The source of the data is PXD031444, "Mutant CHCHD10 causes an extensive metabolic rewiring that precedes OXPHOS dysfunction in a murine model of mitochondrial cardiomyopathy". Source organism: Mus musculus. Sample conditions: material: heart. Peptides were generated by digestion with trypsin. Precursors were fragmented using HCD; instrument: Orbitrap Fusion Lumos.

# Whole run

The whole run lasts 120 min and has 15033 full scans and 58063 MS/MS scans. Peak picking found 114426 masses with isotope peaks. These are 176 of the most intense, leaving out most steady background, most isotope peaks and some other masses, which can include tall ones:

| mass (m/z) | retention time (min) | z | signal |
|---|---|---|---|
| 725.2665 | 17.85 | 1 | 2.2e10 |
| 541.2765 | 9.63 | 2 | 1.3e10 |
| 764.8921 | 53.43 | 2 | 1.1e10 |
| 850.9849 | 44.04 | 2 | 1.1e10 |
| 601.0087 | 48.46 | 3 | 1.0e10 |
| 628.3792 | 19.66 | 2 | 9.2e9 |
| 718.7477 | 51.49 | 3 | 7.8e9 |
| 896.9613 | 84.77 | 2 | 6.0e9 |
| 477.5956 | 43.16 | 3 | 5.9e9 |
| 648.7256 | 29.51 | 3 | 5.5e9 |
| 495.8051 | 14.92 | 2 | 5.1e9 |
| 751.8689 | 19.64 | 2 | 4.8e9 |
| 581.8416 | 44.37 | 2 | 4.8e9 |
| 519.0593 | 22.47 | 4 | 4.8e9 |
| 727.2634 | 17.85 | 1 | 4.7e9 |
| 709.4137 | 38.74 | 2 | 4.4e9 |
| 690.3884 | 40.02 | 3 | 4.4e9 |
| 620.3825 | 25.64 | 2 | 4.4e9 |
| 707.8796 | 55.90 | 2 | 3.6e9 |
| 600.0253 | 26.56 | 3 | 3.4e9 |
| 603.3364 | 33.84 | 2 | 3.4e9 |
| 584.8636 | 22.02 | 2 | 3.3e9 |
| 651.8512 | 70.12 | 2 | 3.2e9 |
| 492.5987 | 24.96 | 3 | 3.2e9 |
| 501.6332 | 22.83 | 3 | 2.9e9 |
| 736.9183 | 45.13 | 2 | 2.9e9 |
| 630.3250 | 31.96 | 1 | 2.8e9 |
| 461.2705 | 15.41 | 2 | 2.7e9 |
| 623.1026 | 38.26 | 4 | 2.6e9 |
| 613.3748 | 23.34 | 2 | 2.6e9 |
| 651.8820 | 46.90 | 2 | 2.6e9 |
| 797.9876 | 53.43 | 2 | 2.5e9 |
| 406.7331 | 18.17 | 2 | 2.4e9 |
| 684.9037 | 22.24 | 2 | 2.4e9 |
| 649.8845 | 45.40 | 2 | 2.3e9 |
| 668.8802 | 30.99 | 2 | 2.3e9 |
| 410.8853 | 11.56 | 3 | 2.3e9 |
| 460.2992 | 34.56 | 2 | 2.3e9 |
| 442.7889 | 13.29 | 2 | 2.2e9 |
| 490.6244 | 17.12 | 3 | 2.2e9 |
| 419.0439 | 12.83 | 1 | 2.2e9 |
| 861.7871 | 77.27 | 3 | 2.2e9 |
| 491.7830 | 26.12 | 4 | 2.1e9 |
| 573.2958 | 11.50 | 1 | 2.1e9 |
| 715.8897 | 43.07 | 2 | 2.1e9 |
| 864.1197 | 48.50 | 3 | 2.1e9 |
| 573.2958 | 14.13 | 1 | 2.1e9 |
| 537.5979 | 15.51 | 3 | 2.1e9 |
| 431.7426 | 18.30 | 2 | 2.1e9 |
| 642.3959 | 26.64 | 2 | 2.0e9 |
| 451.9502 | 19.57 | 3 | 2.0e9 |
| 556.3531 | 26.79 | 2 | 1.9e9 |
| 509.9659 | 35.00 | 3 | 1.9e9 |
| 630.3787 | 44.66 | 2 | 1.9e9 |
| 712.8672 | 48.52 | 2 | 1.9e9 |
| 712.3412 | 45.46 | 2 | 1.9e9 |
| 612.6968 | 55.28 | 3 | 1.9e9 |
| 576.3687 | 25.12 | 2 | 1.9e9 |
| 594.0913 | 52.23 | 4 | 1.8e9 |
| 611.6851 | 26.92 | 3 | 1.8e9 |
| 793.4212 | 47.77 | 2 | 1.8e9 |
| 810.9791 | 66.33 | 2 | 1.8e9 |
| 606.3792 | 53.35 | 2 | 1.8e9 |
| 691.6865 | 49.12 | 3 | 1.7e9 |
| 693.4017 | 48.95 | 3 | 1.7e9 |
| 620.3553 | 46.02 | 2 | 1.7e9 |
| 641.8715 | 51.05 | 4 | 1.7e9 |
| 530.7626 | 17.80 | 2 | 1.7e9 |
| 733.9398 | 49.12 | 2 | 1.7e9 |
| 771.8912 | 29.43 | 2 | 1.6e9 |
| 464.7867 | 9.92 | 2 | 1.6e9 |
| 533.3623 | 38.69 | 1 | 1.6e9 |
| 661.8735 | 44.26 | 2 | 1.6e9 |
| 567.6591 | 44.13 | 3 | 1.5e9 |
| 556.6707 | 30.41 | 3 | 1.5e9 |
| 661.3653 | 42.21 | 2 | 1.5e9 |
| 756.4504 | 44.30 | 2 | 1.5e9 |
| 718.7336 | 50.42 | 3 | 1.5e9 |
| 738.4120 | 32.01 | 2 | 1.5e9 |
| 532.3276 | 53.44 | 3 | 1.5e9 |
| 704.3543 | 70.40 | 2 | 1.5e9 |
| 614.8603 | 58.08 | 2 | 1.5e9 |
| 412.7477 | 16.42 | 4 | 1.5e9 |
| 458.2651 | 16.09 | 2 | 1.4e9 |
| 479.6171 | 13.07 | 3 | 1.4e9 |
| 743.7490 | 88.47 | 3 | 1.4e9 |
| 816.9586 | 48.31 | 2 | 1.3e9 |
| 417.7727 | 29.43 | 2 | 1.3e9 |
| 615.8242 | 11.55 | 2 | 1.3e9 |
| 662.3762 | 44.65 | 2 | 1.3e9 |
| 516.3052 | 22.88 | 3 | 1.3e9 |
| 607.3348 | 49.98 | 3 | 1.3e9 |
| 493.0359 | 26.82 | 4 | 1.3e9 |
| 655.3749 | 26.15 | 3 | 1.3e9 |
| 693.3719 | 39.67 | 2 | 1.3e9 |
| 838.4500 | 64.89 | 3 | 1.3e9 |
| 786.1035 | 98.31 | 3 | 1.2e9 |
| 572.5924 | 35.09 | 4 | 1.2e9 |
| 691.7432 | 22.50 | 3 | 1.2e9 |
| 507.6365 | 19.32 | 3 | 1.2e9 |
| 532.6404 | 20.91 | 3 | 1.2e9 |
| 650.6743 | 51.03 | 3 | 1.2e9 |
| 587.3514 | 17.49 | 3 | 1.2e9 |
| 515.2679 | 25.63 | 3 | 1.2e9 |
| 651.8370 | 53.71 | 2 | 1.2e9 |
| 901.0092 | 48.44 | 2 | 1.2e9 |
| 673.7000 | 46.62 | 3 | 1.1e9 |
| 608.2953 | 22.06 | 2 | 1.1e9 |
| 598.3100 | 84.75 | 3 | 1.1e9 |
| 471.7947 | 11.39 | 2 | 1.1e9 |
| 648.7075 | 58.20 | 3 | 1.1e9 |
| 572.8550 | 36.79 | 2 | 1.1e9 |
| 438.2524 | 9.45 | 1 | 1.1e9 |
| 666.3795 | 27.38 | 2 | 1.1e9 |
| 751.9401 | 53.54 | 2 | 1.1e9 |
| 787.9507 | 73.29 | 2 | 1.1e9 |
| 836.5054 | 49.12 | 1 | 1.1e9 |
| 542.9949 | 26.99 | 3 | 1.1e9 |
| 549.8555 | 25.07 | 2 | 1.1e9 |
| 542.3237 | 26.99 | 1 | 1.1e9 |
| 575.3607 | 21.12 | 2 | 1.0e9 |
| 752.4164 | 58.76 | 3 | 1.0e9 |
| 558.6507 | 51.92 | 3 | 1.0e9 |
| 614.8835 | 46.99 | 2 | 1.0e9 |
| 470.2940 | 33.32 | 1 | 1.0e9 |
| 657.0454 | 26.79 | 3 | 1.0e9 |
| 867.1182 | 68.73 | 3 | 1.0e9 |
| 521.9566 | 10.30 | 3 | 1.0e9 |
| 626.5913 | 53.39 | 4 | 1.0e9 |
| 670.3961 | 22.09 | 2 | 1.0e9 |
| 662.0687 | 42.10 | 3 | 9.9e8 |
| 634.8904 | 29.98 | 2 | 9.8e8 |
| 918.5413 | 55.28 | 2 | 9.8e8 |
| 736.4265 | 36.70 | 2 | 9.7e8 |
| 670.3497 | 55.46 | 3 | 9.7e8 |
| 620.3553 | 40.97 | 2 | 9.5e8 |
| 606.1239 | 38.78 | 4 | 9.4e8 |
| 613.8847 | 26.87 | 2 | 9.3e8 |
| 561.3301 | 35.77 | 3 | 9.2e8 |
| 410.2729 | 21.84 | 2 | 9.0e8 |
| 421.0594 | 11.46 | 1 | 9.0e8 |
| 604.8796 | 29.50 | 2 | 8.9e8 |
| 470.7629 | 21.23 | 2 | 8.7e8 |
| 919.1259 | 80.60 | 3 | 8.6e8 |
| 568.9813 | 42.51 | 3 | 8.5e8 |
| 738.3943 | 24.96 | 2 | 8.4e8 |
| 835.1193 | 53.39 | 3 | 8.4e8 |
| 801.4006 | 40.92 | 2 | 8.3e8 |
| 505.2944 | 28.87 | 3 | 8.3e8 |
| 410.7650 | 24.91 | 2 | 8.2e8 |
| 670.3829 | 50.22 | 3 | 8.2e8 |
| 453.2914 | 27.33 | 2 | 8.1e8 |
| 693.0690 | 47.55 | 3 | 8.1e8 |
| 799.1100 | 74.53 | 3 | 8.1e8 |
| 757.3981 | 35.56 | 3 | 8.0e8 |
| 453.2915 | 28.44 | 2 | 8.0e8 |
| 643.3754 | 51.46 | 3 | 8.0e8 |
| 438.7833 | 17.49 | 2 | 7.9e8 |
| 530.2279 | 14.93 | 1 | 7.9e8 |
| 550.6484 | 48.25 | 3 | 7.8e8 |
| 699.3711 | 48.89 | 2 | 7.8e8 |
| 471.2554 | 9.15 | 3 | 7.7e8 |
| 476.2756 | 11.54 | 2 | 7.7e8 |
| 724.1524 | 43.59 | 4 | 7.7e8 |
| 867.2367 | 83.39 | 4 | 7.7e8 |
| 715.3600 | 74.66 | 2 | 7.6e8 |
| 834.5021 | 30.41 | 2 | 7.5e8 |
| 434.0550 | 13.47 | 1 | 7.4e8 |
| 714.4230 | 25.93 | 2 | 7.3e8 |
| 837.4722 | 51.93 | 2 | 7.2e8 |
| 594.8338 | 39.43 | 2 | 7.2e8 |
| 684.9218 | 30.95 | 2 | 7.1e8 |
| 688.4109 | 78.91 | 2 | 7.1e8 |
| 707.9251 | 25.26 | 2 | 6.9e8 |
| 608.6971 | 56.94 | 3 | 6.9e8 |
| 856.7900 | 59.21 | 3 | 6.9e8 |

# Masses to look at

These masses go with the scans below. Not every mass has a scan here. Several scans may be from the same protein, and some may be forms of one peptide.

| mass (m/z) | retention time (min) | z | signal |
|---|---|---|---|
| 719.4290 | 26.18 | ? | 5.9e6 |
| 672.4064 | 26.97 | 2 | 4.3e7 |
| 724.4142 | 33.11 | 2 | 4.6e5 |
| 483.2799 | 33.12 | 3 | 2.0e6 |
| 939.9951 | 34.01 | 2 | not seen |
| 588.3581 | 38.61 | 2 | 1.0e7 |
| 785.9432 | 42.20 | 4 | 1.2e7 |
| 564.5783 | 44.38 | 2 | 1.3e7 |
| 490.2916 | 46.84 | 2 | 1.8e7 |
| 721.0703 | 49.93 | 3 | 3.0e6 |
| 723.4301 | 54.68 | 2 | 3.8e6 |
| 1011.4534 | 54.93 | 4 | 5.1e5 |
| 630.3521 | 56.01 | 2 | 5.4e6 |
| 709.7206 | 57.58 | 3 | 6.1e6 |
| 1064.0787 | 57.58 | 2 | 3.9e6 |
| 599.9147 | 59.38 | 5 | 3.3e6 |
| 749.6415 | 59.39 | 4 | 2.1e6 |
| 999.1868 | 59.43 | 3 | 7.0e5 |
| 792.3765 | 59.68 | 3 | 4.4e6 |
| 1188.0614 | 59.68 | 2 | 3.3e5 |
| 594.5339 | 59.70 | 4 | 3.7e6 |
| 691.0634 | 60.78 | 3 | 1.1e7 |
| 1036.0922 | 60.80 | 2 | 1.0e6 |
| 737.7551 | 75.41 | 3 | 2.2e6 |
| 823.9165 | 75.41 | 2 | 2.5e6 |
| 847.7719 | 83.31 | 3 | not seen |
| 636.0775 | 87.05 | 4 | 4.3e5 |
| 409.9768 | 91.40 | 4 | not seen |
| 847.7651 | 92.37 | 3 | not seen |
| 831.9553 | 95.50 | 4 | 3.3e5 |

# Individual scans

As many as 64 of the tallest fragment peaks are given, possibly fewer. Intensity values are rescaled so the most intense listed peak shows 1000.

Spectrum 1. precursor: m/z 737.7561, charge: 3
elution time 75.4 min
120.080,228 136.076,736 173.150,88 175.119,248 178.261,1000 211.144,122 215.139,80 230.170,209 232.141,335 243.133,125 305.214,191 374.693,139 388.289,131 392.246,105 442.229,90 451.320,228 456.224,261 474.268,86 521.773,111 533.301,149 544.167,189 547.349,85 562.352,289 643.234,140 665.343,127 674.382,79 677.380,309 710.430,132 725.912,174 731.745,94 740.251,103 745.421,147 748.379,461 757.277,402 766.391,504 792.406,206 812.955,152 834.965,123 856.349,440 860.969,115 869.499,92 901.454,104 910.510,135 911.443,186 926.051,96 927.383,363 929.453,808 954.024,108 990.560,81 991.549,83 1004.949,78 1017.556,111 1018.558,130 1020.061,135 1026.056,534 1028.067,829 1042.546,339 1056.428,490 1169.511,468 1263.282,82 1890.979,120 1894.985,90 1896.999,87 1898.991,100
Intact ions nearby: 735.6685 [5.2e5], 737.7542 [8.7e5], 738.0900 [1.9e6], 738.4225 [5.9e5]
Peaks accounted for:
- 175.119: y1+
- 232.141: y2+
- 474.268: y4+
- 674.382: y6+
- 745.421: y7+
- 710.430: y10++
- 860.969: y13++
- 910.510: y14++
- 392.246: b1+
- 677.380: b4+
- 792.406: b5+
- 812.955: b10++
- 869.499: b11++
- 926.051: b12++
- 990.560: b13++
- 731.745: p-H2O+++
- 305.214: tag ion
Putative IDs: {"[+304.2071]-SVGEDEK[+304.2071]LASLLEGR": "very strong, 99%"}
Source protein: SH3 and multiple ankyrin repeat domains protein 3 (Shank3, Q4ACU6)

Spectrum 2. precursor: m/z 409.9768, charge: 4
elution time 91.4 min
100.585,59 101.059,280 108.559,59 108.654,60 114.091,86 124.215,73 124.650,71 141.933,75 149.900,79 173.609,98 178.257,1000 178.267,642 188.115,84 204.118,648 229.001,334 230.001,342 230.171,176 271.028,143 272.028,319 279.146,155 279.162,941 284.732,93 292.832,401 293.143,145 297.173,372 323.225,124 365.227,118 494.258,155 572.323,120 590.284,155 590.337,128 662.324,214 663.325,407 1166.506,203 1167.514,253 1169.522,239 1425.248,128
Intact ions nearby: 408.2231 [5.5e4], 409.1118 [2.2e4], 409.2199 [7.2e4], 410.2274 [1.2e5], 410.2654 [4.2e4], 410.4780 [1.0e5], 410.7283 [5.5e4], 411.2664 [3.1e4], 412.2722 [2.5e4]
Peaks accounted for: nothing assigned
Putative IDs: not identified

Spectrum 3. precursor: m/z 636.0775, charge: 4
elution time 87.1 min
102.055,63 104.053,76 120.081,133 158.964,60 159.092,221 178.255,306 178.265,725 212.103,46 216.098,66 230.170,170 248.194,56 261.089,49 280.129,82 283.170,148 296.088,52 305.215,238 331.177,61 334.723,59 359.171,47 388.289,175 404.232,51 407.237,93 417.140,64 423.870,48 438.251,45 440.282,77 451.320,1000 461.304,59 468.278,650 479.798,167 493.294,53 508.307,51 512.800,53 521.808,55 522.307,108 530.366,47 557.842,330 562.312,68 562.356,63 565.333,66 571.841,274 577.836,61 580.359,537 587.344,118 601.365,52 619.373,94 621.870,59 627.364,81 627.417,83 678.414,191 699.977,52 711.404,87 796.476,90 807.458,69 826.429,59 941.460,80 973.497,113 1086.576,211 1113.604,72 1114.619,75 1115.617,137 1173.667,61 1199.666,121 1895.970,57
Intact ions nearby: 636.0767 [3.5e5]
Peaks accounted for:
- 451.320: y1+
- 580.359: y2+
- 711.404: y3+
- 826.429: y4+
- 941.460: y5+
- 468.278: b1+
- 565.333: b2+
- 678.414: b3+
- 807.458: b4+
- 1199.666: b8+
- 562.356: y2-H2O+
- 440.282: a1+
- 417.140: int. WDD
- 102.055: Imm-E
- 104.053: Imm-M
- 159.092: Imm-W
- 305.215: tag ion
Putative IDs: {"[+304.2071]-YPIEHGVVTNWDDMEK[+304.2071]": "very strong, 99%"}
Source protein: Beta-actin-like protein 2 (Actbl2, Q8BFZ3)

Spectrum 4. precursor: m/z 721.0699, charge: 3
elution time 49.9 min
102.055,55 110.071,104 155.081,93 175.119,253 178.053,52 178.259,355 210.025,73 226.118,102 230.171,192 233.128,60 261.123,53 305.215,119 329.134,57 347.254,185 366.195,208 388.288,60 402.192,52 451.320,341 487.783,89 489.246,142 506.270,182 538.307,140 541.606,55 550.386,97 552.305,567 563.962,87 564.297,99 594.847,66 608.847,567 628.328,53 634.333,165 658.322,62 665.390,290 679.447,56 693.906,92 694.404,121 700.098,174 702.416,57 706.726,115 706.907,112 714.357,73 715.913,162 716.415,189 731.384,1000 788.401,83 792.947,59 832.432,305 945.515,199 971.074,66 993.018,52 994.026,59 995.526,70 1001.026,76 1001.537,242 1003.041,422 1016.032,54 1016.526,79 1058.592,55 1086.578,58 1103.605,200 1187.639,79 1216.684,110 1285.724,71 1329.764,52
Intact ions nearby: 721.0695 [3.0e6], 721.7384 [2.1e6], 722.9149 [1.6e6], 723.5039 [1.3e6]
Peaks accounted for:
- 175.119: y1+
- 506.270: y4+
- 634.333: y6+
- 731.384: y7+
- 366.195: y7++
- 832.432: y8+
- 945.515: y9+
- 1058.592: y10+
- 1187.639: y11+
- 487.783: b6++
- 1103.605: b7+
- 552.305: b7++
- 1216.684: b8+
- 608.847: b8++
- 1329.764: b9+
- 665.390: b9++
- 715.913: b10++
- 792.947: b12++
- 489.246: y4-NH3+
- 714.357: y7-NH3+
- 1086.578: b7-NH3+
- 706.907: b10-H2O++
- 155.081: int. PG
- 226.118: int. PGA
- 233.128: int. PY-CO
- 261.123: int. PY
- 102.055: Imm-E
- 305.215: tag ion
- 716.415: b10++ M+1
Putative IDs: {"[+304.2071]-RPVTSEELLTPGAPYAR": "very strong, 99%"}
Source protein: DEP domain-containing mTOR-interacting protein (Deptor, Q570Y9)

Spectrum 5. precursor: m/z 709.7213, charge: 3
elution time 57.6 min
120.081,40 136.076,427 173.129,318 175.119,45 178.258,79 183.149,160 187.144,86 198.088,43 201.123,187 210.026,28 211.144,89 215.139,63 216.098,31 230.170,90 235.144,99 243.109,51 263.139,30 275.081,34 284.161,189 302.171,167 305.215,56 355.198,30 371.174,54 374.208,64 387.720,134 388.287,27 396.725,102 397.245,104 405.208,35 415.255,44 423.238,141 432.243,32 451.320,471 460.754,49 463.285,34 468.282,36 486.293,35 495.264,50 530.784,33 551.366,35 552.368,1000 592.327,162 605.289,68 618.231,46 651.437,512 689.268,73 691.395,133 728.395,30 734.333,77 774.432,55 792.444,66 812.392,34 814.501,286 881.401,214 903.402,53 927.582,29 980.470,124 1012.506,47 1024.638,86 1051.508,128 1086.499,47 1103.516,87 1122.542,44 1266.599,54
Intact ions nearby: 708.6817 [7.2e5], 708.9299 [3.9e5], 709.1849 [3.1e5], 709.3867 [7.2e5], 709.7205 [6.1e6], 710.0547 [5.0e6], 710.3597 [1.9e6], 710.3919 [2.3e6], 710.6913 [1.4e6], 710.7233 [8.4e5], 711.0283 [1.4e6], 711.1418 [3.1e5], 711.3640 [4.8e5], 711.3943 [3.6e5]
Peaks accounted for:
- 451.320: y1+
- 552.368: y2+
- 651.437: y3+
- 814.501: y4+
- 927.582: y5+
- 1024.638: y6+
- 201.123: b2+
- 302.171: b3+
- 415.255: b4+
- 486.293: b5+
- 728.395: b7+
- 1103.516: b10+
- 284.161: b3-H2O+
- 397.245: b4-H2O+
- 468.282: b5-H2O+
- 1086.499: b10-NH3+
- 173.129: a2+
- 183.149: int. PL-CO
- 187.144: int. IT-CO
- 198.088: int. TN-H2O
- 211.144: int. PL
- 215.139: int. IT
- 216.098: int. TN
- 235.144: int. YV-CO
- 243.109: int. NQ
- 263.139: int. YV
- 275.081: int. NC[+57.0215]
- 371.174: int. C[+57.0215]PL
- 374.208: int. PLY
- 136.076: Imm-Y
- 305.215: tag ion
Putative IDs: {"SITIANQTNC[+57.0215]PLYVTK[+304.2071]": "very strong, 99%"}
Source protein: Dihydropyrimidinase-related protein 2 (Dpysl2, O08553)

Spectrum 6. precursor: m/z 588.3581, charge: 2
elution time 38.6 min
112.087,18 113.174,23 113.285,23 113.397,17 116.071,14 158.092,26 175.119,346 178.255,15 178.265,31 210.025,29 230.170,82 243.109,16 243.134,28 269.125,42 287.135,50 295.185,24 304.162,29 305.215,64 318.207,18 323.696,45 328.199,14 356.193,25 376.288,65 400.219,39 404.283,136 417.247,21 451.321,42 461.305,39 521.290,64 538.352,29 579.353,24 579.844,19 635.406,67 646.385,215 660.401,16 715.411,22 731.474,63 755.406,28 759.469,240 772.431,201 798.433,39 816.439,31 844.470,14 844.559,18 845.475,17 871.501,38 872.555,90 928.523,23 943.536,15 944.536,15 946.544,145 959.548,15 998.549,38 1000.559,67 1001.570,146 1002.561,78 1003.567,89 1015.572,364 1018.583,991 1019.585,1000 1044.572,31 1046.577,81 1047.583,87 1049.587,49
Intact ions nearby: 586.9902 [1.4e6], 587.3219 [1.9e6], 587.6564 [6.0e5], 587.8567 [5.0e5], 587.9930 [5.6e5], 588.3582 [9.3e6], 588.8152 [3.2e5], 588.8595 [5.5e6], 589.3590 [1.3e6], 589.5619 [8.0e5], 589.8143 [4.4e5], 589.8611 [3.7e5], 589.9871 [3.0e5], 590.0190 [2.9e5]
Peaks accounted for:
- 175.119: y1+
- 304.162: y2+
- 417.247: y3+
- 715.411: y6+
- 772.431: y7+
- 404.283: b1+
- 461.305: b2+
- 646.385: b4+
- 759.469: b5+
- 872.555: b6+
- 158.092: y1-NH3+
- 287.135: y2-NH3+
- 400.219: y3-NH3+
- 755.406: y7-NH3+
- 376.288: a1+
- 731.474: a5+
- 844.559: a6+
- 579.353: p-H2O++
- 579.844: p-NH3++
- 243.109: int. GQG
- 356.193: int. GQGL
- 112.087: Imm-R-NH3
- 305.215: tag ion
Putative IDs: {"[+304.2071]-VGQGLIER": "very strong, 99%"}
Source protein: Trafficking protein particle complex subunit 6B (Trappc6b, Q9D289)

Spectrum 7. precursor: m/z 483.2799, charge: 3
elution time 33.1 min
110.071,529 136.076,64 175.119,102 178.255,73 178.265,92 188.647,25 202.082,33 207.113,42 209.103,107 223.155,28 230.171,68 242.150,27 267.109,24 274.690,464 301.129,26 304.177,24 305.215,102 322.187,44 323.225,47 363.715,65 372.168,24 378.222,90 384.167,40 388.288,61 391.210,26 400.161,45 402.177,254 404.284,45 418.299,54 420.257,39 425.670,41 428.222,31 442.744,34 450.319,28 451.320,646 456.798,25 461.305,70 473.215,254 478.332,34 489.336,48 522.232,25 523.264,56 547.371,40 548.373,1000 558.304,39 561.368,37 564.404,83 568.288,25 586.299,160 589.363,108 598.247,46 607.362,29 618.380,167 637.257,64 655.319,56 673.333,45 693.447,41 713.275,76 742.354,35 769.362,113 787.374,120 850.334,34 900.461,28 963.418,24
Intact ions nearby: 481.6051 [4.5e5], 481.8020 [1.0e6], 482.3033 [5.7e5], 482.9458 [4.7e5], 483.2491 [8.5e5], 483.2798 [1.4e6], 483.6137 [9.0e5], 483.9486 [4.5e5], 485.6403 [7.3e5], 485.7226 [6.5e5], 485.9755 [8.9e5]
Peaks accounted for:
- 451.320: y1+
- 548.373: y2+
- 274.690: y2++
- 402.177: b3+
- 473.215: b4+
- 586.299: b5+
- 673.333: b6+
- 787.374: b7+
- 900.461: b8+
- 384.167: b3-H2O+
- 568.288: b5-H2O+
- 655.319: b6-H2O+
- 769.362: b7-H2O+
- 558.304: a5+
- 202.082: int. SN
- 209.103: int. HA
- 301.129: int. YH
- 322.187: int. HAL
- 372.168: int. YHA
- 110.071: Imm-H
- 136.076: Imm-Y
- 305.215: tag ion
Putative IDs: {"TYHALSNLPK[+304.2071]": "very strong, 99%"}
Source protein: 26S proteasome non-ATPase regulatory subunit 11 (Psmd11, Q8BG32)

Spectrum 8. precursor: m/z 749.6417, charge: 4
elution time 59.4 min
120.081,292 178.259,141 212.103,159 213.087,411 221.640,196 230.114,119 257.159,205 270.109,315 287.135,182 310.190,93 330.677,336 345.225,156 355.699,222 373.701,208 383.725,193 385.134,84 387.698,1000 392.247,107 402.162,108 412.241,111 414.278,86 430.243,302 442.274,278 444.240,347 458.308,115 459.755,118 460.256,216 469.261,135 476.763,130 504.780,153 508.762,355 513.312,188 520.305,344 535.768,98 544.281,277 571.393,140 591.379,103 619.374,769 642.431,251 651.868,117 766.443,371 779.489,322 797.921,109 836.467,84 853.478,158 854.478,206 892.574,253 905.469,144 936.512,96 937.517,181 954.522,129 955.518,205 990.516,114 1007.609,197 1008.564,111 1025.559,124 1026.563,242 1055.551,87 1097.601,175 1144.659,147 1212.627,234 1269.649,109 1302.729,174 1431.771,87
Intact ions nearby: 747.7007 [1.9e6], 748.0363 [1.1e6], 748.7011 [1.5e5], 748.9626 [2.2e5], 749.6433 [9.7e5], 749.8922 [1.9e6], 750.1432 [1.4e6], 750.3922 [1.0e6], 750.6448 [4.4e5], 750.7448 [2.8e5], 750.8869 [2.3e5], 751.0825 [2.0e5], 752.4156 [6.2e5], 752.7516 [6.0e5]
Peaks accounted for:
- 345.225: y3+
- 458.308: y4+
- 571.393: y5+
- 642.431: y6+
- 779.489: y7+
- 892.574: y8+
- 1007.609: y9+
- 1144.659: y10+
- 1302.729: y12+
- 651.868: y12++
- 1431.771: y13+
- 797.921: y14++
- 905.469: y16++
- 990.516: y18++
- 442.274: b1+
- 221.640: b1++
- 513.312: b2+
- 257.159: b2++
- 330.677: b3++
- 387.698: b4++
- 444.240: b5++
- 508.762: b6++
- 544.281: b7++
- 535.768: b7-NH3++
- 414.278: a1+
Putative IDs: {"[+304.2071]-HAM[+15.9949]NLEAVNTYEGTHDIHALILGR": "very strong, 99%"}
Source protein: Glutaryl-CoA dehydrogenase, mitochondrial (Gcdh, Q60759)

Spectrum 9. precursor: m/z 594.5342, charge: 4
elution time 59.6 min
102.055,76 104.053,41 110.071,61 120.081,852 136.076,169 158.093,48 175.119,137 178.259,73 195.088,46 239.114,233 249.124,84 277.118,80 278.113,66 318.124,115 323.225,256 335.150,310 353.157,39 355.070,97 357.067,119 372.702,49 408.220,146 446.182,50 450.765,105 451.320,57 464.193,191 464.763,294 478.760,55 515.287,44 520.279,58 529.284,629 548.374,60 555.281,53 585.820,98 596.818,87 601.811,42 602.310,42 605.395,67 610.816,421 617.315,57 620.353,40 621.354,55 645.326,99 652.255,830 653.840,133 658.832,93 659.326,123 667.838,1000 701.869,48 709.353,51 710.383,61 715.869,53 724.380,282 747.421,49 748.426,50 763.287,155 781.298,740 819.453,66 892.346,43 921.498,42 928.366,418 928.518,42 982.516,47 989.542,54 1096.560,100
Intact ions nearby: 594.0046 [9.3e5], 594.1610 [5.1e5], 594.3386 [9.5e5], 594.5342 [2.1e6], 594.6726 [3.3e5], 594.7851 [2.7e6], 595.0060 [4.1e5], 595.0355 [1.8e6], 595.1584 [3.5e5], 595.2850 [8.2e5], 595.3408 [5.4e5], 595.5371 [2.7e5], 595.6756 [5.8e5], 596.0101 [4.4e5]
Peaks accounted for:
- 175.119: y1+
- 335.150: y2+
- 464.193: y3+
- 652.255: y5+
- 781.298: y6+
- 928.366: y7+
- 372.702: b4++
- 408.220: b5++
- 928.518: b6+
- 464.763: b6++
- 529.284: b7++
- 610.816: b8++
- 667.838: b9++
- 724.380: b10++
- 158.093: y1-NH3+
- 318.124: y2-NH3+
- 446.182: y3-H2O+
- 763.287: y6-H2O+
- 520.279: b7-H2O++
- 601.811: b8-H2O++
- 658.832: b9-H2O++
- 659.326: b9-NH3++
- 715.869: b10-NH3++
- 249.124: int. FE-CO
- 277.118: int. FE
- 278.113: int. YN
- 102.055: Imm-E
- 104.053: Imm-M
- 110.071: Imm-H
- 120.081: Imm-F
- 136.076: Imm-Y
- 602.310: b8-H2O++ M+1
Putative IDs: {"[+304.2071]-THNSALEYNIFEGMEC[+57.0215]R": "very strong, 99%"}
Source protein: Dihydropyrimidinase-related protein 2 (Dpysl2, O08553)

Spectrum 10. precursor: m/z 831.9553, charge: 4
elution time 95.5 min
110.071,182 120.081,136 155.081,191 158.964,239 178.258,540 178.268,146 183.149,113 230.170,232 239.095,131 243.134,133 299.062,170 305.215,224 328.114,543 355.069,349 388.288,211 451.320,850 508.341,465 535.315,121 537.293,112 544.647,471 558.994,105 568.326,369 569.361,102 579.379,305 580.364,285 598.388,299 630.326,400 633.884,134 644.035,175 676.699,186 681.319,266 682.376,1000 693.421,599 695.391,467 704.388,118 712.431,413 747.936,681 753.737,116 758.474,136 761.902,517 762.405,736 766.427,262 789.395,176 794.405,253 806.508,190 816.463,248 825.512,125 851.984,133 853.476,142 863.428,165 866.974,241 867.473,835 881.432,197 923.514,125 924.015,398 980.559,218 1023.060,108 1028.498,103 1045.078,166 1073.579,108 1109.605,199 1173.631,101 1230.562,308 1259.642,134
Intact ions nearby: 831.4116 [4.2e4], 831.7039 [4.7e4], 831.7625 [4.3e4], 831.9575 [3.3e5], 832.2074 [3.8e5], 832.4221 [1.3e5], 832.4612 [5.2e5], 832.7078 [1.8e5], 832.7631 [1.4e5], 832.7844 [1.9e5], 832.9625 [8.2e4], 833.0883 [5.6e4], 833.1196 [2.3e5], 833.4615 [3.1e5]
Peaks accounted for:
- 451.320: y1+
- 580.364: y2+
- 695.391: y3+
- 766.427: y4+
- 867.473: y5+
- 980.559: y6+
- 853.476: y12++
- 789.395: b7+
- 704.388: b9++
- 761.902: b10++
- 866.974: b12++
- 923.514: b13++
- 758.474: int. K[+304.2071]DPL
- 120.081: Imm-F
- 305.215: tag ion
- 762.405: b10++ M+1
Putative IDs: {"SSRPVFDWK[+304.2071]DPLILEEQLTADEK[+304.2071]": "very strong, 99%"}
Source protein: Glutaryl-CoA dehydrogenase, mitochondrial (Gcdh, Q60759)

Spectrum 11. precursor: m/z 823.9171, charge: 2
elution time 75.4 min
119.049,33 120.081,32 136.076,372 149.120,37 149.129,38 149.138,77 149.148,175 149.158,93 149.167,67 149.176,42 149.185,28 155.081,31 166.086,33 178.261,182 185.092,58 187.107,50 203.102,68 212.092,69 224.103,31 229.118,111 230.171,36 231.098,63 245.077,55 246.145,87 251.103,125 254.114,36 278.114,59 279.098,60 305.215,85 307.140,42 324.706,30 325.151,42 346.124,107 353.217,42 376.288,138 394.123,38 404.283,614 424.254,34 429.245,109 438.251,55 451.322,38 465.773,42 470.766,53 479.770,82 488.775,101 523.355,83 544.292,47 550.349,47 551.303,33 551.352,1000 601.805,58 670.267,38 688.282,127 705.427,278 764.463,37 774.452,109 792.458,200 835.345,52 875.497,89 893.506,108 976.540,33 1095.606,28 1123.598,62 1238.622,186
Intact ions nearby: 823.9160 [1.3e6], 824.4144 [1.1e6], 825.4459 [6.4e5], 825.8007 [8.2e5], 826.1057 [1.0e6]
Peaks accounted for:
- 246.145: y2+
- 404.283: b1+
- 551.352: b2+
- 705.427: b4+
- 792.458: b5+
- 893.506: b6+
- 1123.598: b8+
- 1238.622: b9+
- 229.118: y2-NH3+
- 774.452: b5-H2O+
- 875.497: b6-H2O+
- 976.540: b7-H2O+
- 376.288: a1+
- 523.355: a2+
- 764.463: a5+
- 1095.606: a8+
- 155.081: int. PG
- 185.092: int. TT-H2O
- 203.102: int. TT
- 231.098: int. TE
- 245.077: int. ED
- 251.103: int. DY-CO
- 278.114: int. YN
- 279.098: int. DY
- 346.124: int. TED
- 120.081: Imm-F
- 136.076: Imm-Y
- 305.215: tag ion
Putative IDs: {"[+304.2071]-VFPGSTTEDYNL": "very strong, 99%"}
Source protein: Transcription intermediary factor 1-beta (Trim28, Q62318)

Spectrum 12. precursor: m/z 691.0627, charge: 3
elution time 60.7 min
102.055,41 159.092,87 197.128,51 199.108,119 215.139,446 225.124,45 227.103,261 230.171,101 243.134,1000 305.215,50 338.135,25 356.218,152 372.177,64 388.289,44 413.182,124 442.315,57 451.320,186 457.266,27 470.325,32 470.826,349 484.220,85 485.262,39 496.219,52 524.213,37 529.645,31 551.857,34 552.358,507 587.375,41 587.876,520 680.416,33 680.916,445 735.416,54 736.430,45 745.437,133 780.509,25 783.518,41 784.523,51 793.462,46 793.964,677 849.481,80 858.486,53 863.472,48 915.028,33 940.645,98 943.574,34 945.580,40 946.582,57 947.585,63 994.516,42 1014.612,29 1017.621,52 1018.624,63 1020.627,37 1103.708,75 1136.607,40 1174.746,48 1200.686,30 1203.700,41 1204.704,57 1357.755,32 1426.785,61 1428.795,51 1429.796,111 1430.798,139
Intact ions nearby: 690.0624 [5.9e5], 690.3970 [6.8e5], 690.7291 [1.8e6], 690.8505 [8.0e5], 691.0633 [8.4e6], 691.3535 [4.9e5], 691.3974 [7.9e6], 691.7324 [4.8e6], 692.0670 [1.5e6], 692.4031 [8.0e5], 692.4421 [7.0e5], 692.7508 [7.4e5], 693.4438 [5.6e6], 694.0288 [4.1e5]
Peaks accounted for:
- 451.320: y1+
- 442.315: y2++
- 940.645: y3+
- 470.826: y3++
- 1103.708: y4+
- 552.358: y4++
- 1174.746: y5+
- 587.876: y5++
- 680.916: y6++
- 745.437: y7++
- 793.964: y8++
- 858.486: y9++
- 915.028: y10++
- 243.134: b2+
- 356.218: b3+
- 485.262: b4+
- 736.430: y7-H2O++
- 849.481: y9-H2O++
- 225.124: b2-H2O+
- 215.139: a2+
- 457.266: a4+
- 199.108: int. EP-CO
- 227.103: int. EP
- 372.177: int. EIE
- 413.182: int. PEW
- 484.220: int. PEWA
- 102.055: Imm-E
- 159.092: Imm-W
- 305.215: tag ion
Putative IDs: {"LEIEPEWAYGK[+304.2071]K[+304.2071]": "very strong, 99%"}
Source protein: Peptidyl-prolyl cis-trans isomerase FKBP3 (Fkbp3, Q62446)

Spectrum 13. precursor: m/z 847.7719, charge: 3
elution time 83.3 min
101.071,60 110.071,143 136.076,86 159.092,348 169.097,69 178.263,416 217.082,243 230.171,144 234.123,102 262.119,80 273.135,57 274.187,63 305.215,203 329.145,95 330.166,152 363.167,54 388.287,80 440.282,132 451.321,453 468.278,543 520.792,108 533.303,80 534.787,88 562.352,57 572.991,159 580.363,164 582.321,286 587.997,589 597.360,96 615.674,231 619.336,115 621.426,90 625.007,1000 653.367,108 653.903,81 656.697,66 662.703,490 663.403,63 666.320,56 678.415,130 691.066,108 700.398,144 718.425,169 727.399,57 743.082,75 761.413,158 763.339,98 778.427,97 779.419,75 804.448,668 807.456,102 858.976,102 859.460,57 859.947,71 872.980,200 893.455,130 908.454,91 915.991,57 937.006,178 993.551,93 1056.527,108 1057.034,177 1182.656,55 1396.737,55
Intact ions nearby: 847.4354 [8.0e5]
Same neutral mass as scan 3, at another charge, but 4 min earlier. Recurring here: that scan's b1+, b3+, b4+, y1+ and y2+.
Peaks accounted for:
- 451.321: y1+
- 580.363: y2+
- 468.278: b1+
- 678.415: b3+
- 807.456: b4+
- 562.352: y2-H2O+
- 440.282: a1+
- 110.071: Imm-H
- 136.076: Imm-Y
- 159.092: Imm-W
- 305.215: tag ion
Putative IDs: {"[+304.2071]-YPIEHGVVTNWDDMEK[+304.2071]": "strong, 90%"}
Source protein: Beta-actin-like protein 2 (Actbl2, Q8BFZ3)

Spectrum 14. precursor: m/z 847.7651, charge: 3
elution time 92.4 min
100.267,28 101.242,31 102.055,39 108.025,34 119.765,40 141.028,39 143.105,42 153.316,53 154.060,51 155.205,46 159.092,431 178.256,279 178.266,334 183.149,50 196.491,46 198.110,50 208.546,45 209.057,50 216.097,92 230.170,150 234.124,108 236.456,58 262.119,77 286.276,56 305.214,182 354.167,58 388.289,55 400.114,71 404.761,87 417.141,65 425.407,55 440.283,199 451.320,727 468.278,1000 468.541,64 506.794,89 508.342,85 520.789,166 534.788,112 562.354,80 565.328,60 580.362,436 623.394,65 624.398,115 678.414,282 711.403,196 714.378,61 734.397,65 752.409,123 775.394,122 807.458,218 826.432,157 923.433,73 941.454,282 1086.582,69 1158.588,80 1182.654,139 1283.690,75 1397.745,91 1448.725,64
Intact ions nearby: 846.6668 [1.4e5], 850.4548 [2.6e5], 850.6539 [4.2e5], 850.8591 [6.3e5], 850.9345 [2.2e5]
The same neutral mass as scan 3, at another charge, but 5 min later. Shared peaks include that scan's b2+, b3+, b4+, y1+, y2+, y3+, y4+ and y5+.
Peaks accounted for:
- 451.320: y1+
- 580.362: y2+
- 711.403: y3+
- 826.432: y4+
- 941.454: y5+
- 468.278: b1+
- 565.328: b2+
- 678.414: b3+
- 807.458: b4+
- 562.354: y2-H2O+
- 1397.745: b10-NH3+
- 440.283: a1+
- 216.097: int. TN
- 417.141: int. WDD
- 102.055: Imm-E
- 159.092: Imm-W
- 305.214: tag ion
Putative IDs: {"[+304.2071]-YPIEHGVVTNWDDMEK[+304.2071]": "strong, 90%"}
Source protein: Beta-actin-like protein 2 (Actbl2, Q8BFZ3)

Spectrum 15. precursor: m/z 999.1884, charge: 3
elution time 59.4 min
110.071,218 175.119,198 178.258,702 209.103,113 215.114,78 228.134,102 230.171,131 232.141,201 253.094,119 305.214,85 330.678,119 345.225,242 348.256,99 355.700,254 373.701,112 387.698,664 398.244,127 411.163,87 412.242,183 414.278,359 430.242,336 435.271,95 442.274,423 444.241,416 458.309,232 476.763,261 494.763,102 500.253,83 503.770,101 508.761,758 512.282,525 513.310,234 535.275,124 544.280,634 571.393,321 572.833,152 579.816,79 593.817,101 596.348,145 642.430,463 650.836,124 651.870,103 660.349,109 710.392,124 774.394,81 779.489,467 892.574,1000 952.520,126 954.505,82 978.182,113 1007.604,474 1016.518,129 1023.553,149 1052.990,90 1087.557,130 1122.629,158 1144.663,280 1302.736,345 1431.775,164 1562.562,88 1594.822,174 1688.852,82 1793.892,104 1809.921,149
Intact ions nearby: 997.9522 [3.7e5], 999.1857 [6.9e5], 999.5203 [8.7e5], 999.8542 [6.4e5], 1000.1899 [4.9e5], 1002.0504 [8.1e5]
Same neutral mass as scan 8, at another charge and at about the same time. The peaks in common include scan 8's y6+, y7+, y8+, y9+, y10+, y12+, y12++ and y13+.
Peaks accounted for:
- 175.119: y1+
- 232.141: y2+
- 345.225: y3+
- 458.309: y4+
- 571.393: y5+
- 642.430: y6+
- 779.489: y7+
- 892.574: y8+
- 1007.604: y9+
- 1144.663: y10+
- 572.833: y10++
- 1302.736: y12+
- 651.870: y12++
- 1431.775: y13+
- 1594.822: y14+
- 1809.921: y16+
- 442.274: b1+
- 513.310: b2+
- 660.349: b3+
- 330.678: b3++
- 774.394: b4+
- 387.698: b4++
- 444.241: b5++
- 1016.518: b6+
- 508.761: b6++
- 1087.557: b7+
- 544.280: b7++
- 593.817: b8++
- 650.836: b9++
- 215.114: y2-NH3+
- 596.348: b3-CH4SO+
- 710.392: b4-CH4SO+
- 952.520: b6-CH4SO+
- 500.253: b6-NH3++
- 1023.553: b7-CH4SO+
- 535.275: b7-H2O++
- 1122.629: b8-CH4SO+
- 414.278: a1+
- 209.103: int. HA
- 228.134: int. NL
- 253.094: int. HD
- 411.163: int. GTHD
- 435.271: int. IHAL
- 110.071: Imm-H
- 305.214: tag ion
Putative IDs: {"[+304.2071]-HAM[+15.9949]NLEAVNTYEGTHDIHALILGR": "very strong, 99%"}
Source protein: Glutaryl-CoA dehydrogenase, mitochondrial (Gcdh, Q60759)

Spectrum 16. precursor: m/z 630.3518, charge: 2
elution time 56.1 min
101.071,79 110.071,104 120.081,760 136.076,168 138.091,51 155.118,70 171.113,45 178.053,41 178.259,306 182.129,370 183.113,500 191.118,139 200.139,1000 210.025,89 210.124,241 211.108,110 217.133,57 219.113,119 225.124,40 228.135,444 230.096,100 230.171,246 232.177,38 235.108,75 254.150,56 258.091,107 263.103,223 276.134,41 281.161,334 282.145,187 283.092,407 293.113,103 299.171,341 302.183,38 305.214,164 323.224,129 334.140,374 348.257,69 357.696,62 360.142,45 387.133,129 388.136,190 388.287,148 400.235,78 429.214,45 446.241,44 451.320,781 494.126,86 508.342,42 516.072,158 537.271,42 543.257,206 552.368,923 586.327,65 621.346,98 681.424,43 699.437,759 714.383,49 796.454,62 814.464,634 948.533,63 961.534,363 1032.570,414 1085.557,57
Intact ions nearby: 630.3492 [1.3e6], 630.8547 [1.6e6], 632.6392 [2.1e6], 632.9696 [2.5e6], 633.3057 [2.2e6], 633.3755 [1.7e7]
Peaks accounted for:
- 451.320: y1+
- 552.368: y2+
- 699.437: y3+
- 814.464: y4+
- 961.534: y5+
- 1032.570: y6+
- 228.135: b2+
- 299.171: b3+
- 446.241: b4+
- 681.424: y3-H2O+
- 796.454: y4-H2O+
- 210.124: b2-H2O+
- 211.108: b2-NH3+
- 281.161: b3-H2O+
- 282.145: b3-NH3+
- 429.214: b4-NH3+
- 543.257: b5-H2O+
- 101.071: a1+
- 200.139: a2+
- 621.346: p-H2O++
- 171.113: int. VA
- 191.118: int. AF-CO
- 219.113: int. AF
- 235.108: int. FD-CO
- 263.103: int. FD
- 334.140: int. AFD
- 120.081: Imm-F
- 305.214: tag ion
Putative IDs: {"QVAFDFTK[+304.2071]": "very strong, 99%"}
Source protein: Phosphatidylinositol-binding clathrin assembly protein (Picalm, Q7M6Y3)

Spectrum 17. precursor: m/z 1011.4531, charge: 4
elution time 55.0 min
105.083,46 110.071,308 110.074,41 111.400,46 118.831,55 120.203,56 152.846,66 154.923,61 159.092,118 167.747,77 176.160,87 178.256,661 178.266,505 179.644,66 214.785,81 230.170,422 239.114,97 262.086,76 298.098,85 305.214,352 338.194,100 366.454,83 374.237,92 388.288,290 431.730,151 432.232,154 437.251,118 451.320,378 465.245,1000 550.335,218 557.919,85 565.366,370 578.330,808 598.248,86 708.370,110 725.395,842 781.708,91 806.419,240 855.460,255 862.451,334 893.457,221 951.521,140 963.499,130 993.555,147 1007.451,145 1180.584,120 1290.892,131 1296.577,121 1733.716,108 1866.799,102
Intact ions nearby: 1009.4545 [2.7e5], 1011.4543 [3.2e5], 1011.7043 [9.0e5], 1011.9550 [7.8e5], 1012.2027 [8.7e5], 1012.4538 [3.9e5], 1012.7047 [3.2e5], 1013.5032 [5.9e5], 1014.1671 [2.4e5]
Peaks accounted for:
- 451.320: y1+
- 565.366: y2+
- 725.395: y3+
- 862.451: y4+
- 431.730: y4++
- 963.499: y5+
- 465.245: b1+
- 578.330: b2+
- 806.419: b4+
- 893.457: b5+
- 1180.584: b7+
- 708.370: y3-NH3+
- 437.251: a1+
- 550.335: a2+
- 239.114: int. TH
- 262.086: int. TC[+57.0215]
- 298.098: int. HC[+57.0215]
- 110.071: Imm-H
- 159.092: Imm-W
- 305.214: tag ion
- 432.232: y4++ M+1
Putative IDs: {"[+304.2071]-C[+57.0215]IPMSWTC[+57.0215]DK[+304.2071]EDDC[+57.0215]ENGEDETHC[+57.0215]NK[+304.2071]": "strong, 90%"}
Source protein: Prolow-density lipoprotein receptor-related protein 1 (Lrp1, Q91ZX7)

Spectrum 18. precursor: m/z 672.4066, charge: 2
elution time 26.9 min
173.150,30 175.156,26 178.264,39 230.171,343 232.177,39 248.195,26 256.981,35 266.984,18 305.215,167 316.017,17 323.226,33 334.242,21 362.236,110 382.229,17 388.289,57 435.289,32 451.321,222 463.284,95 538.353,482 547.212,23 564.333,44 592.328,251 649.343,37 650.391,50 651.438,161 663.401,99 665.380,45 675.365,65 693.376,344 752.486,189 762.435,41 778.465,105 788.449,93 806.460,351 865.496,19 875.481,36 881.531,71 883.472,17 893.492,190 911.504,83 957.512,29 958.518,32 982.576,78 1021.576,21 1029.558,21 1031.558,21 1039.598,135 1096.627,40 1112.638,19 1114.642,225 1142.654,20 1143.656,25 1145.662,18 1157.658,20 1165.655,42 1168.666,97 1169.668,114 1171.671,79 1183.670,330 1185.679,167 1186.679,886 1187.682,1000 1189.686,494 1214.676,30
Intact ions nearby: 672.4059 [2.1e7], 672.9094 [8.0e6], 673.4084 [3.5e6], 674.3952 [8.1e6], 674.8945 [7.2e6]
Peaks accounted for:
- 451.321: y1+
- 538.353: y2+
- 651.438: y3+
- 752.486: y4+
- 881.531: y5+
- 982.576: y6+
- 362.236: b1+
- 463.284: b2+
- 592.328: b3+
- 693.376: b4+
- 806.460: b5+
- 893.492: b6+
- 675.365: b4-H2O+
- 788.449: b5-H2O+
- 875.481: b6-H2O+
- 334.242: a1+
- 435.289: a2+
- 564.333: a3+
- 665.380: a4+
- 778.465: a5+
- 865.496: a6+
- 663.401: p-H2O++
- 305.215: tag ion
Putative IDs: {"[+304.2071]-GTETISK[+304.2071]": "strong, 90%"}
Source protein: Peptidyl-prolyl cis-trans isomerase FKBP3 (Fkbp3, Q62446)

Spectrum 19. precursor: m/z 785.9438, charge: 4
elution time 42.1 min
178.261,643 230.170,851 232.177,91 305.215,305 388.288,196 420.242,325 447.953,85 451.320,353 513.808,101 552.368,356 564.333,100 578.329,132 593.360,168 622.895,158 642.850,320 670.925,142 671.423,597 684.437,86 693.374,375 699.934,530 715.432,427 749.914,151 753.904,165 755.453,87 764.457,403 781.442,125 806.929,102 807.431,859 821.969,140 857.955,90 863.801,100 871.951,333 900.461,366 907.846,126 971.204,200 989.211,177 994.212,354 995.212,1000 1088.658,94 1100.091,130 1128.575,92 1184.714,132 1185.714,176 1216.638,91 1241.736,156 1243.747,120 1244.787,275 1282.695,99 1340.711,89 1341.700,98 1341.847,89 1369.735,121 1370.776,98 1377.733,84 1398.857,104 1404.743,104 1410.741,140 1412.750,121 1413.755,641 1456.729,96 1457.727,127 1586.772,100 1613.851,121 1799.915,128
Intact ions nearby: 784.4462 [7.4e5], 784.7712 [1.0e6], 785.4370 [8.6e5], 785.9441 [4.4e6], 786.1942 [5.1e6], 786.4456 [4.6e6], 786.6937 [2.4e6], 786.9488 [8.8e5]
Peaks accounted for:
- 451.320: y1+
- 552.368: y2+
- 715.432: y3+
- 1244.787: y5+
- 622.895: y5++
- 1341.847: y6+
- 671.423: y6++
- 447.953: y6+++
- 1398.857: y7+
- 699.934: y7++
- 764.457: y8++
- 821.969: y9++
- 907.846: y16+++
- 420.242: b1+
- 513.808: b4++
- 578.329: b5++
- 642.850: b6++
- 693.374: b7++
- 749.914: b8++
- 1613.851: b9+
- 807.431: b9++
- 871.951: b10++
- 1799.915: b11+
- 900.461: b11++
- 863.801: b15+++
- 755.453: y8-H2O++
- 781.442: p-H2O++++
- 684.437: int. GPPK[+304.2071]
- 305.215: tag ion
Putative IDs: {"[+304.2071]-DSK[+304.2071]SEETLDEGPPK[+304.2071]YTK[+304.2071]": "very strong, 99%"}
Source protein: Peptidyl-prolyl cis-trans isomerase FKBP3 (Fkbp3, Q62446)

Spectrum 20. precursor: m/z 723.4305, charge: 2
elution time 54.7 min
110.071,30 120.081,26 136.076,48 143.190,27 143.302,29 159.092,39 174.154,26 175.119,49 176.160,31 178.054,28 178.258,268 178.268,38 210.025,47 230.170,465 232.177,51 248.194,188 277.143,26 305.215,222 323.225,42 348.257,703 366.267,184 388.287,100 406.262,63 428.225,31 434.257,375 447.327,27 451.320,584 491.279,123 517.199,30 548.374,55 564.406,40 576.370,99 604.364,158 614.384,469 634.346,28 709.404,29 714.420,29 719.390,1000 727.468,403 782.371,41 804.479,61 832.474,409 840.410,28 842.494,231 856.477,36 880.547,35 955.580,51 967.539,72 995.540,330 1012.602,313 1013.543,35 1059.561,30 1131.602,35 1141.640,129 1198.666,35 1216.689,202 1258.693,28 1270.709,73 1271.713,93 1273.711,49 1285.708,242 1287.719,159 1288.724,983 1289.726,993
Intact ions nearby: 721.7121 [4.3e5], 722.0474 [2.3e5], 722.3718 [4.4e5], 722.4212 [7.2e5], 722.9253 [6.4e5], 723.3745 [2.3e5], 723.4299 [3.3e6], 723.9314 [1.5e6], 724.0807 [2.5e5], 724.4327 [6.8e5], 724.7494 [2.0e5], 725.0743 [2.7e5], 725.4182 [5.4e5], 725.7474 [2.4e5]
Peaks accounted for:
- 451.320: y1+
- 614.384: y2+
- 727.468: y3+
- 842.494: y4+
- 955.580: y5+
- 1012.602: y6+
- 434.257: b1+
- 491.279: b2+
- 604.364: b3+
- 719.390: b4+
- 832.474: b5+
- 995.540: b6+
- 406.262: a1+
- 576.370: a3+
- 804.479: a5+
- 967.539: a6+
- 714.420: p-H2O++
- 136.076: Imm-Y
- 305.215: tag ion
Putative IDs: {"[+304.2071]-EGLDIYK[+304.2071]": "very strong, 99%"}
Source protein: Phosphatidylinositol-binding clathrin assembly protein (Picalm, Q7M6Y3)

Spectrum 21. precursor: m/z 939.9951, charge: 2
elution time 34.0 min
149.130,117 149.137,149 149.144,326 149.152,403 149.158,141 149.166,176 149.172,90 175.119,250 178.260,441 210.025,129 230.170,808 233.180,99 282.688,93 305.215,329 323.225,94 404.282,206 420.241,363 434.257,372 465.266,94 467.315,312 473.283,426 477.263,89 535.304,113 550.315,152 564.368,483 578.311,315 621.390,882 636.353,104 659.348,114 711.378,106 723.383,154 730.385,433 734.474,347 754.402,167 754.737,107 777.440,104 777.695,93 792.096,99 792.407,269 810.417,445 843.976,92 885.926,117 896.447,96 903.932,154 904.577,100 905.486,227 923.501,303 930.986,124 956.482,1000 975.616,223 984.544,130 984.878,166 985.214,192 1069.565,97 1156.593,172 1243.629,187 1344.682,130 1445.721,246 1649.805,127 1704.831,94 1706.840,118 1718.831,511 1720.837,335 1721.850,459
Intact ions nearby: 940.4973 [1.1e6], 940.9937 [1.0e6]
Peaks accounted for:
- 175.119: y1+
- 473.283: y4+
- 659.348: y6+
- 730.385: y7+
- 956.482: y9+
- 1069.565: y10+
- 1156.593: y11+
- 1243.629: y12+
- 1344.682: y13+
- 1445.721: y14+
- 434.257: b1+
- 535.304: b2+
- 636.353: b3+
- 723.383: b4+
- 810.417: b5+
- 923.501: b6+
- 792.407: b5-H2O+
- 905.486: b6-H2O+
- 930.986: p-H2O++
- 305.215: tag ion
Putative IDs: {"[+304.2071]-ETTSSIPEAGEGQIR": "very strong, 99%"}
Source protein: Iron-sulfur cluster assembly 2 homolog, mitochondrial (Isca2, Q9DCB8)

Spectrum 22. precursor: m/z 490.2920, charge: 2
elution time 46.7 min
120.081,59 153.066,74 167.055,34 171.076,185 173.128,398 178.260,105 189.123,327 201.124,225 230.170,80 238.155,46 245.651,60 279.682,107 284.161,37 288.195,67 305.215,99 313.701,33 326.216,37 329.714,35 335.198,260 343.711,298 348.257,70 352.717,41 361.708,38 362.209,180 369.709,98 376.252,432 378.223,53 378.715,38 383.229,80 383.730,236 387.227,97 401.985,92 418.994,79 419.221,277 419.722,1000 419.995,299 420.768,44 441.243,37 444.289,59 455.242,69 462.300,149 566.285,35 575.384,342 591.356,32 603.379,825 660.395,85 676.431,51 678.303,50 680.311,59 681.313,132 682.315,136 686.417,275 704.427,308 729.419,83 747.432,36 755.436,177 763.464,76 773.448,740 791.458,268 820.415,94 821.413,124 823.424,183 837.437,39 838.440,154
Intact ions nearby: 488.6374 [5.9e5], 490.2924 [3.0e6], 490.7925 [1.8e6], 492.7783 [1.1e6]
Peaks accounted for:
- 189.123: y2+
- 376.252: b1+
- 603.379: b3+
- 704.427: b4+
- 791.458: b5+
- 686.417: b4-H2O+
- 773.448: b5-H2O+
- 348.257: a1+
- 462.300: a2+
- 575.384: a3+
- 676.431: a4+
- 763.464: a5+
- 305.215: tag ion
Putative IDs: {"[+304.2071]-ANITSLG": "moderate, 75%", "something else": "very weak, 25%"}
Source protein: Dihydropyrimidinase-related protein 2 (Dpysl2, O08553), if the peptide is right

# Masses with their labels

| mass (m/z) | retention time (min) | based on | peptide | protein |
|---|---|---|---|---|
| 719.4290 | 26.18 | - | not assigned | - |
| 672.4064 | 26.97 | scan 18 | [+304.2071]-GTETISK[+304.2071] | Fkbp3 |
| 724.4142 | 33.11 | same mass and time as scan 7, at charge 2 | TYHALSNLPK[+304.2071] | Psmd11 |
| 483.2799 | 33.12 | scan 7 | TYHALSNLPK[+304.2071] | Psmd11 |
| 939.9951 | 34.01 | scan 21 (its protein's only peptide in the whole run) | [+304.2071]-ETTSSIPEAGEGQIR | Isca2 (rests on one peptide) |
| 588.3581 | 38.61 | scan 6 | [+304.2071]-VGQGLIER | Trappc6b |
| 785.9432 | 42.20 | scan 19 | [+304.2071]-DSK[+304.2071]SEETLDEGPPK[+304.2071]YTK[+304.2071] | Fkbp3 |
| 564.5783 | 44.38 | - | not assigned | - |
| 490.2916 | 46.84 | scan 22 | [+304.2071]-ANITSLG (uncertain) | Dpysl2, if the peptide is right |
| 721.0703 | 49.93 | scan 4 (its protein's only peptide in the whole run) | [+304.2071]-RPVTSEELLTPGAPYAR | Deptor (rests on one peptide) |
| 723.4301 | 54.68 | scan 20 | [+304.2071]-EGLDIYK[+304.2071] | Picalm |
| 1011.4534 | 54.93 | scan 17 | [+304.2071]-C[+57.0215]IPMSWTC[+57.0215]DK[+304.2071]EDDC[+57.0215]ENGEDETHC[+57.0215]NK[+304.2071] | Lrp1 |
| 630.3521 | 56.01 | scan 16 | QVAFDFTK[+304.2071] | Picalm |
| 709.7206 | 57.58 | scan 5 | SITIANQTNC[+57.0215]PLYVTK[+304.2071] | Dpysl2 |
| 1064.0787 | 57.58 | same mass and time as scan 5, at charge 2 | SITIANQTNC[+57.0215]PLYVTK[+304.2071] | Dpysl2 |
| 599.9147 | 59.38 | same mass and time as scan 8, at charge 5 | [+304.2071]-HAM[+15.9949]NLEAVNTYEGTHDIHALILGR | Gcdh |
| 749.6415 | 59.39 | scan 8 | [+304.2071]-HAM[+15.9949]NLEAVNTYEGTHDIHALILGR | Gcdh |
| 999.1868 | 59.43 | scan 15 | [+304.2071]-HAM[+15.9949]NLEAVNTYEGTHDIHALILGR | Gcdh |
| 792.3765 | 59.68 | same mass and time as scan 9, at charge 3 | [+304.2071]-THNSALEYNIFEGMEC[+57.0215]R | Dpysl2 |
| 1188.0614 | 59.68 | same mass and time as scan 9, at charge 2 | [+304.2071]-THNSALEYNIFEGMEC[+57.0215]R | Dpysl2 |
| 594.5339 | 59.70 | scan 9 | [+304.2071]-THNSALEYNIFEGMEC[+57.0215]R | Dpysl2 |
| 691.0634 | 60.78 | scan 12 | LEIEPEWAYGK[+304.2071]K[+304.2071] | Fkbp3 |
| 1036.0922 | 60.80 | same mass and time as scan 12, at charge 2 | LEIEPEWAYGK[+304.2071]K[+304.2071] | Fkbp3 |
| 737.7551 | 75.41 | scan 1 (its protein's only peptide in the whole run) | [+304.2071]-SVGEDEK[+304.2071]LASLLEGR | Shank3 (rests on one peptide) |
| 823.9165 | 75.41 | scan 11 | [+304.2071]-VFPGSTTEDYNL | Trim28 |
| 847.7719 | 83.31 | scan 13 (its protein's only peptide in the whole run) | [+304.2071]-YPIEHGVVTNWDDMEK[+304.2071] | Actbl2 (rests on one peptide) |
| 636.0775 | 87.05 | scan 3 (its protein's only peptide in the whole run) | [+304.2071]-YPIEHGVVTNWDDMEK[+304.2071] | Actbl2 (rests on one peptide) |
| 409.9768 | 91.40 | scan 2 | not assigned | - |
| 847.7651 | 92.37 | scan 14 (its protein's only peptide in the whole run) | [+304.2071]-YPIEHGVVTNWDDMEK[+304.2071] | Actbl2 (rests on one peptide) |
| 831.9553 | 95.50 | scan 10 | SSRPVFDWK[+304.2071]DPLILEEQLTADEK[+304.2071] | Gcdh |

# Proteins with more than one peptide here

- Scans 5 and 9: 2 peptides of Dihydropyrimidinase-related protein 2 (Dpysl2, O08553). These scans cover residues 239-254 and 424-440 of its 572 residues. Scan 22 may belong here too.
- Scans 8, 10 and 15: 2 peptides of Glutaryl-CoA dehydrogenase, mitochondrial (Gcdh, Q60759). These scans cover residues 43-65 and 403-426 of its 438 residues.
- Scans 12, 18 and 19: 3 peptides of Peptidyl-prolyl cis-trans isomerase FKBP3 (Fkbp3, Q62446). These scans cover residues 74-80, 97-113 and 190-201 of its 224 residues.
- Scans 16 and 20: 2 peptides of Phosphatidylinositol-binding clathrin assembly protein (Picalm, Q7M6Y3). These scans cover residues 140-147 and 232-238 of its 660 residues.